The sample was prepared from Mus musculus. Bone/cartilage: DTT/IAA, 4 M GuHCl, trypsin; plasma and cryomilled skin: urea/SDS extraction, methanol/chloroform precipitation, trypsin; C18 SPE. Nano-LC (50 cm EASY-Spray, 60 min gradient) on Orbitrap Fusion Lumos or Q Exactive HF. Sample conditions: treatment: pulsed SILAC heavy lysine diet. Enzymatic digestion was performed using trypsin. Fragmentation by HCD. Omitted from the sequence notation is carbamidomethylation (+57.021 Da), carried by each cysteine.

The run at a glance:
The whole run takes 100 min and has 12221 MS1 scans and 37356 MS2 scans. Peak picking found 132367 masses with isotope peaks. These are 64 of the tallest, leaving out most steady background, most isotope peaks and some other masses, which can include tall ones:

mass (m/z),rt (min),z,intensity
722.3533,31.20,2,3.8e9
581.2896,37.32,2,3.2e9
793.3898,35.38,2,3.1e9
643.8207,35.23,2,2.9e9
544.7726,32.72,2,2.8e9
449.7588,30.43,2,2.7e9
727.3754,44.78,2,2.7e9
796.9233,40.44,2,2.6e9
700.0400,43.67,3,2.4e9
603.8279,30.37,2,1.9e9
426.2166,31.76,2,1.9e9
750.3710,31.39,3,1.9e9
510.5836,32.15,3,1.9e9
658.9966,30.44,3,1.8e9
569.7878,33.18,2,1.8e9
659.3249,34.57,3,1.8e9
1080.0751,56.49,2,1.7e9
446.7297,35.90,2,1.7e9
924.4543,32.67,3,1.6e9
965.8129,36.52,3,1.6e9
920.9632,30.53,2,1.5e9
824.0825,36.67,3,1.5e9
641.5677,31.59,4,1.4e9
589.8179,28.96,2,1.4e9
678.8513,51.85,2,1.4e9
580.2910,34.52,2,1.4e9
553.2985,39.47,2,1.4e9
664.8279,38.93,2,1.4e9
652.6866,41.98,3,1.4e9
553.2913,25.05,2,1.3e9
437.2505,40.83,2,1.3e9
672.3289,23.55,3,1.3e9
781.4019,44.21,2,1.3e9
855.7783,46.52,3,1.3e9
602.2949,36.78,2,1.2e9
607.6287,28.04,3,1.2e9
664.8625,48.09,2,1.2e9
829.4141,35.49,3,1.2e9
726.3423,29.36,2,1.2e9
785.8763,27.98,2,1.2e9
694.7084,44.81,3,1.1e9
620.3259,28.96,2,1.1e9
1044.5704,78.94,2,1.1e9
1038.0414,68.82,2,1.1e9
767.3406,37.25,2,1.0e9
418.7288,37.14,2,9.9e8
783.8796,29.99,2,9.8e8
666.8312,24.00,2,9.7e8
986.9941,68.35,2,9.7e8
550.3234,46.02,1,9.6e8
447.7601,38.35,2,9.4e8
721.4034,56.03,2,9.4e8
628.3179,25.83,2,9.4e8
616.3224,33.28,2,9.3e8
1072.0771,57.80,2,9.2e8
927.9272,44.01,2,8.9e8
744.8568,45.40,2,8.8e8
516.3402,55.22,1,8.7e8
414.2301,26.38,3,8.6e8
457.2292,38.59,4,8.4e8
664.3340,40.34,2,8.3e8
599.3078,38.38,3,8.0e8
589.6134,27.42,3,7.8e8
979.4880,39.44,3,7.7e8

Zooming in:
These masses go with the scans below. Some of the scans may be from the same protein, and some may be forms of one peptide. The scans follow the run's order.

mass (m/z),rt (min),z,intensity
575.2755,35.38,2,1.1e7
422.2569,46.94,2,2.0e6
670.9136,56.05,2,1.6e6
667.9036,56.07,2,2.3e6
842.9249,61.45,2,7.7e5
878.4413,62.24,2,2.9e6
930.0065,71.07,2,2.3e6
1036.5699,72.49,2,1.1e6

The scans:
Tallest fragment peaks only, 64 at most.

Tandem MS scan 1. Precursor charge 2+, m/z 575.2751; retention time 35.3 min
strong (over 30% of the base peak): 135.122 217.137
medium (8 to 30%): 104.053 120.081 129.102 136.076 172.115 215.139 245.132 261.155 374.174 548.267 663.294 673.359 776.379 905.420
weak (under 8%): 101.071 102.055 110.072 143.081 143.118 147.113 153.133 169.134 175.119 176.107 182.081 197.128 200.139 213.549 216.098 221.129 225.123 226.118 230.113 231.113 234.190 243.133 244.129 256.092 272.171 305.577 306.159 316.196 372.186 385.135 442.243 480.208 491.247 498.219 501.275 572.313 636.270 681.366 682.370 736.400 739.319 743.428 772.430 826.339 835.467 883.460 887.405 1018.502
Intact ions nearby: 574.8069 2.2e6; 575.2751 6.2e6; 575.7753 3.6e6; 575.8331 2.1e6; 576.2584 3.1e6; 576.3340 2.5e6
ID: MIELDGTENK - 0.85; alternatively MLELDGTENK - 0.10
Leucine and isoleucine cannot be told apart here.
From: Beta-enolase (Eno3, P21550) (or a close relative)
Peak identities (best match): 102.055: immonium E; 104.053: immonium M; 129.102: y1-18; 147.113: y1; 215.139: int IE-28; 217.137: a2; 225.123: int IE-18; 243.133: int IE; 244.129: y2-17; 245.132: b2; 261.155: y2; 372.186: y3-18; 374.174: b3; 491.247: y4; 548.267: y5; 663.294: y6; 776.379: y7; 887.405: y8-18; 905.420: y8; 1018.502: y9

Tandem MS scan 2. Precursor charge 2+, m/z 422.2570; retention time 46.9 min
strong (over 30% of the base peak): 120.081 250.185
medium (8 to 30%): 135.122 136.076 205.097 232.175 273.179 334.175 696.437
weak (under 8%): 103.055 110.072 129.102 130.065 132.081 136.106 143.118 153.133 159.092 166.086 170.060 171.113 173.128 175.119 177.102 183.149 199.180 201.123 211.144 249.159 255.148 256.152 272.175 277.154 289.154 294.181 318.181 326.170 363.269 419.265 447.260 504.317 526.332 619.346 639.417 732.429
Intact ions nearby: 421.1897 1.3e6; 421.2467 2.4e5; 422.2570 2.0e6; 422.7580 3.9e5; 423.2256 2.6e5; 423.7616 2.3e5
ID: FGLYLPK(+6) - 0.99
From: Electrogenic aspartate/glutamate antiporter SLC25A12, mitochondrial (Slc25a12, Q8BH59)
Peak identities: 120.081: immonium F; 135.122: y1-18; 136.076: immonium Y; 136.106: y1-17; 143.118: int GL-28; 153.133: y1; 171.113: int GL; 177.102: a2; 183.149: int LP-28; 205.097: b2; 211.144: int LP; 232.175: y2-18; 249.159: int LY-28; 250.185: y2; 277.154: int LY; 318.181: b3; 334.175: int GLY; 363.269: y3; 447.260: int GLYL; 526.332: y4; 639.417: y5; 696.437: y6

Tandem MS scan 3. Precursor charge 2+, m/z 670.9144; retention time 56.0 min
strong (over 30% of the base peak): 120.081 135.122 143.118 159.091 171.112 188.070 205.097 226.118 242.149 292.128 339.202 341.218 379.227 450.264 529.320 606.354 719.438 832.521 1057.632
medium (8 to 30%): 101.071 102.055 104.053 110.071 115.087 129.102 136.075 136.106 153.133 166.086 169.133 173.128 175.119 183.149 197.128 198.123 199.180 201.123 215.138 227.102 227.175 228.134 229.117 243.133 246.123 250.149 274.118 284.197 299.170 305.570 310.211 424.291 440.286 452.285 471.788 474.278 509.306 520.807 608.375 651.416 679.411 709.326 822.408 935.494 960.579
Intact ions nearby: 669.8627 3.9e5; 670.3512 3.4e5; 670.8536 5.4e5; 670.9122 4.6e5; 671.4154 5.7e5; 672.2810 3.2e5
ID: GLIPQLIGVAPEK(+6) - 0.85; alternatively GLLPQLLGVAPEK(+6) - 0.10
Leucine and isoleucine cannot be told apart here.
From: Electrogenic aspartate/glutamate antiporter SLC25A12, mitochondrial (Slc25a12, Q8BH59) (or a close relative)
Peak identities (best match): 101.071: immonium Q; 102.055: immonium E; 135.122: y1-18; 136.106: y1-17; 143.118: a2; 153.133: y1; 171.112: b2; 228.134: int GVA; 284.197: b3; 339.202: int IPQ; 341.218: int IGVA; 379.227: y3; 450.264: y4; 452.285: int LIPQ; 471.788: y9-18^2; 509.306: b5; 520.807: y10-17^2; 529.320: y10^2; 606.354: y6; 608.375: int PQLIGV; 719.438: y7; 832.521: y8; 960.579: y9; 1057.632: y10

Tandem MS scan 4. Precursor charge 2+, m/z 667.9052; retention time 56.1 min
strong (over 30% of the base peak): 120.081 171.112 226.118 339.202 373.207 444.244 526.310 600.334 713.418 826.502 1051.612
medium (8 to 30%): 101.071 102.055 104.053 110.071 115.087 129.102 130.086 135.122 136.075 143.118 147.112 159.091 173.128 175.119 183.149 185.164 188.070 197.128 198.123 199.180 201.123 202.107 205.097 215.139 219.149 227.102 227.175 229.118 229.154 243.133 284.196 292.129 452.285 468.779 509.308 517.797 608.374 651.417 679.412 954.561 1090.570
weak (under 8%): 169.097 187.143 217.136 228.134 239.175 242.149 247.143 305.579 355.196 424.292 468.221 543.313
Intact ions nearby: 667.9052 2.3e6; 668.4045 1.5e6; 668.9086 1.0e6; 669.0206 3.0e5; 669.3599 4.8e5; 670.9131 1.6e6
Against scan 3, this peptide measures about 6.02 Da lighter. Recurring here: that scan's b2, b3 and b5. Moved by the same mass: scan 3's y1 to 147.112, y3 to 373.207, y4 to 444.244, y6 to 600.334, y7 to 713.418.
ID: GLIPQLIGVAPEK - 0.85; alternatively GLLPQLLGVAPEK - 0.15
Leucine and isoleucine cannot be told apart here.
From: Electrogenic aspartate/glutamate antiporter SLC25A12, mitochondrial (Slc25a12, Q8BH59) (or a close relative)
Peak identities (best match): 101.071: immonium Q; 102.055: immonium E; 129.102: y1-18; 130.086: y1-17; 143.118: a2; 147.112: y1; 169.097: int AP; 171.112: b2; 198.123: int PQ-28; 199.180: int LI-28; 226.118: int PQ; 227.102: int PE; 227.175: int LI; 228.134: int GVA; 242.149: int QL; 284.196: b3; 339.202: int IPQ; 355.196: y3-18; 373.207: y3; 444.244: y4; 452.285: int LIPQ; 468.779: y9-18^2; 509.308: b5; 517.797: y10-17^2; 526.310: y10^2; 543.313: y5; 600.334: y6; 608.374: int PQLIGV; 713.418: y7; 826.502: y8; 954.561: y9; 1051.612: y10

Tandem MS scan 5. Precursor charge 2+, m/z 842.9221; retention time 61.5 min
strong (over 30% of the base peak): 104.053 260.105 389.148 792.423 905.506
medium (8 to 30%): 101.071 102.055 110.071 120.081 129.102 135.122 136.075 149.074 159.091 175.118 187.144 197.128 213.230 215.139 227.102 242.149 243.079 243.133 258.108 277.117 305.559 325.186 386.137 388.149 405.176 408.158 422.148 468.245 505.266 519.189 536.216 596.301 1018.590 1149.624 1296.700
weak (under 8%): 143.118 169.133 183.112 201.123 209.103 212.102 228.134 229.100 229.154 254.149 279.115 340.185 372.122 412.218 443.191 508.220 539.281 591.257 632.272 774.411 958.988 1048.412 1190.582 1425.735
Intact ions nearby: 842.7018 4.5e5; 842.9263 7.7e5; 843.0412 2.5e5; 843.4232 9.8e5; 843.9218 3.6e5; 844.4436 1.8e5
ID: MQEFMILPVGASSFK - 0.99
From: Beta-enolase (Eno3, P21550)
Peak identities: 101.071: immonium Q; 102.055: immonium E; 104.053: immonium M; 120.081: immonium F; 129.102: y1-18; 169.133: int PV-28; 197.128: int PV; 228.134: int VGA; 243.079: b2-17; 254.149: int PVG; 258.108: int QE; 260.105: b2; 277.117: int EF; 279.115: int FM; 325.186: int PVGA; 372.122: b3-17; 389.148: b3; 405.176: int QEF; 408.158: int EFM; 412.218: int PVGAS; 468.245: y4; 508.220: a4; 519.189: b4-17; 536.216: b4; 539.281: y5; 596.301: y6; 774.411: y8-18; 792.423: y8; 905.506: y9; 1018.590: y10; 1149.624: y11; 1296.700: y12; 1425.735: y13

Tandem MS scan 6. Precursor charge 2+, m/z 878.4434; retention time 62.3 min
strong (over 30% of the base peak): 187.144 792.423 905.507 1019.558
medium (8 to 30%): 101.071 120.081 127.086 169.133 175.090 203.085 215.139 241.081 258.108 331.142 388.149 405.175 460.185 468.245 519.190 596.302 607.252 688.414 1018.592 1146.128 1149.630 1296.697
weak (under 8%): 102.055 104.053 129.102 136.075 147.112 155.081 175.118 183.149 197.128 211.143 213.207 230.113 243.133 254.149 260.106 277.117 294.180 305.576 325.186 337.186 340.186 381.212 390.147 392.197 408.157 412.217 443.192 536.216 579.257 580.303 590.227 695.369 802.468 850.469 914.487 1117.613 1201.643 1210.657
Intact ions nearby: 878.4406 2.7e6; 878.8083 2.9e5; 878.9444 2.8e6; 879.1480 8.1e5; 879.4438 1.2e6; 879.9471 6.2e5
Against scan 5, the neutral mass is about 71.04 Da heavier. The peaks in common include that scan's y4, y6, y8, y9, y10, y11 and y12. Moved by the same mass: scan 5's b2 to 331.142 (b3 here), b3 to 460.185 (b4 here), b4 to 607.252 (b5 here).
ID: AMQEFMILPVGASSFK - 0.99
From: Beta-enolase (Eno3, P21550)
Peak identities: 101.071: immonium Q; 102.055: immonium E; 104.053: immonium M; 120.081: immonium F; 129.102: y1-18; 147.112: y1; 169.133: int PV-28; 175.090: a2; 183.149: int LP-28; 197.128: int PV; 203.085: b2; 211.143: int LP; 230.113: int QE-28; 254.149: int PVG; 258.108: int QE; 260.106: int MQ; 277.117: int EF; 294.180: y2; 325.186: int PVGA; 331.142: b3; 381.212: y3; 390.147: int EFM-18; 392.197: int FMI; 405.175: int QEF; 408.157: int EFM; 412.217: int PVGAS; 460.185: b4; 468.245: y4; 536.216: int MQEF; 579.257: a5; 590.227: b5-17; 596.302: y6; 607.252: b5; 695.369: y7; 792.423: y8; 905.507: y9; 1018.592: y10; 1149.630: y11; 1296.697: y12

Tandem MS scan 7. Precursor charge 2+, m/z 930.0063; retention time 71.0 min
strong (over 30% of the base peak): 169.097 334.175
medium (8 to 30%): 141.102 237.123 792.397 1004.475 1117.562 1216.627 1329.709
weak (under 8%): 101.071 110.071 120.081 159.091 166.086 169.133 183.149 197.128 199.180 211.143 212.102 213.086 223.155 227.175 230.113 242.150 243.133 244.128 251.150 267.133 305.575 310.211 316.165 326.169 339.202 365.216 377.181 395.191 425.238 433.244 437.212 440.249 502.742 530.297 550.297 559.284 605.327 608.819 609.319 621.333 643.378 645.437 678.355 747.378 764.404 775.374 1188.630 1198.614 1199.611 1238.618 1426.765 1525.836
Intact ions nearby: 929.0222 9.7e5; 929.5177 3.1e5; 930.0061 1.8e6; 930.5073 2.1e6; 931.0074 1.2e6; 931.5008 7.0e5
ID: HIADLAGNPDLVLPVPAF - 0.99
From: Beta-enolase (Eno3, P21550)
Peak identities: 110.071: immonium H; 120.081: immonium F; 141.102: int PA-28; 166.086: y1; 169.097: int PA; 169.133: int PV-28; 183.149: int LP-28; 197.128: int PV; 211.143: int LP; 212.102: int NP; 213.086: int PD; 223.155: a2; 237.123: y2; 242.150: int LAG; 251.150: b2; 310.211: int VLP; 316.165: y3-18; 326.169: int PDL; 334.175: y3; 365.216: int PVPA; 425.238: int PDLV; 433.244: y4; 437.212: b4; 502.742: b10^2; 530.297: y5; 550.297: b5; 559.284: b11^2; 608.819: b12^2; 609.319: b12^2 iso1; 621.333: b6; 643.378: y6; 678.355: b7; 764.404: a8; 775.374: b8-17; 792.397: b8; 1004.475: b10; 1117.562: b11; 1188.630: a12; 1198.614: b12-18; 1199.611: b12-17; 1216.627: b12; 1329.709: b13; 1426.765: b14; 1525.836: b15

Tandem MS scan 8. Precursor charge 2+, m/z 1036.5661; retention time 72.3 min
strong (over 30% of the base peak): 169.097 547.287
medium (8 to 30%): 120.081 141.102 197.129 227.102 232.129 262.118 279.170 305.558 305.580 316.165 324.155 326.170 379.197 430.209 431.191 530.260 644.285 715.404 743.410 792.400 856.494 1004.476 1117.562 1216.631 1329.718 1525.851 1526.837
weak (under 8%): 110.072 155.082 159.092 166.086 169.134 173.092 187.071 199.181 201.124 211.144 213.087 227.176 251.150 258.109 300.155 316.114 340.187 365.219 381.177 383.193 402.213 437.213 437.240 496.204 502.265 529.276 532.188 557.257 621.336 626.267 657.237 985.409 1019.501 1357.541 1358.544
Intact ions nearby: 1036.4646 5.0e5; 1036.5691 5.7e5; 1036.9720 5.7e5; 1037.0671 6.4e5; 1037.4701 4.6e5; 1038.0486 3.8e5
Relative to scan 7, this peptide measures about 213.12 Da heavier. Recurring here: scan 7's b2, b4, b6, b8, b10, b11, b12 and b13. Moved by the same mass: scan 7's y1 to 379.197 (y3 here), y3 to 547.287 (y5 here), y5 to 743.410 (y7 here), y6 to 856.494 (y8 here).
ID: HIADLAGNPDLVLPVPAFNV - 0.99
From: Beta-enolase (Eno3, P21550)
Peak identities: 110.072: immonium H; 120.081: immonium F; 141.102: int PA-28; 169.097: int PA; 169.134: int PV-28; 187.071: int AD; 197.129: int PV; 211.144: int LP; 213.087: int PD; 232.129: y2; 251.150: b2; 262.118: int FN; 300.155: int IAD; 316.165: int PAF; 326.170: int PDL; 365.219: int PVPA; 379.197: y3; 430.209: int PAFN; 437.213: b4; 530.260: y5-17; 547.287: y5; 621.336: b6; 743.410: y7; 792.400: b8; 856.494: y8; 1004.476: b10; 1117.562: b11; 1216.631: b12; 1329.718: b13

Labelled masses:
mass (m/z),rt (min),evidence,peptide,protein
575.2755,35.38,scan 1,MIELDGTENK,Eno3 (or a close relative)
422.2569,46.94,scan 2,FGLYLPK(+6),Slc25a12
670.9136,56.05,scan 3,GLIPQLIGVAPEK(+6),Slc25a12 (or a close relative)
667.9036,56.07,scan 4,GLIPQLIGVAPEK,Slc25a12 (or a close relative)
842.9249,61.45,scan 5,MQEFMILPVGASSFK,Eno3
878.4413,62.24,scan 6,AMQEFMILPVGASSFK,Eno3
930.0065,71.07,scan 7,HIADLAGNPDLVLPVPAF,Eno3
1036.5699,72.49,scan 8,HIADLAGNPDLVLPVPAFNV,Eno3

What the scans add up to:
- Scans 1, 5, 6, 7 and 8: 5 peptides of Beta-enolase (Eno3, P21550). These scans cover residues 94-103, 133-152 and 164-179 of its 434 residues. 1 of the peptides could also come from a close relative.
- Scans 2, 3 and 4: 2 peptides of Electrogenic aspartate/glutamate antiporter SLC25A12, mitochondrial (Slc25a12, Q8BH59). These scans cover residues 391-403 and 653-659 of its 677 residues. 1 of the peptides could also come from a close relative.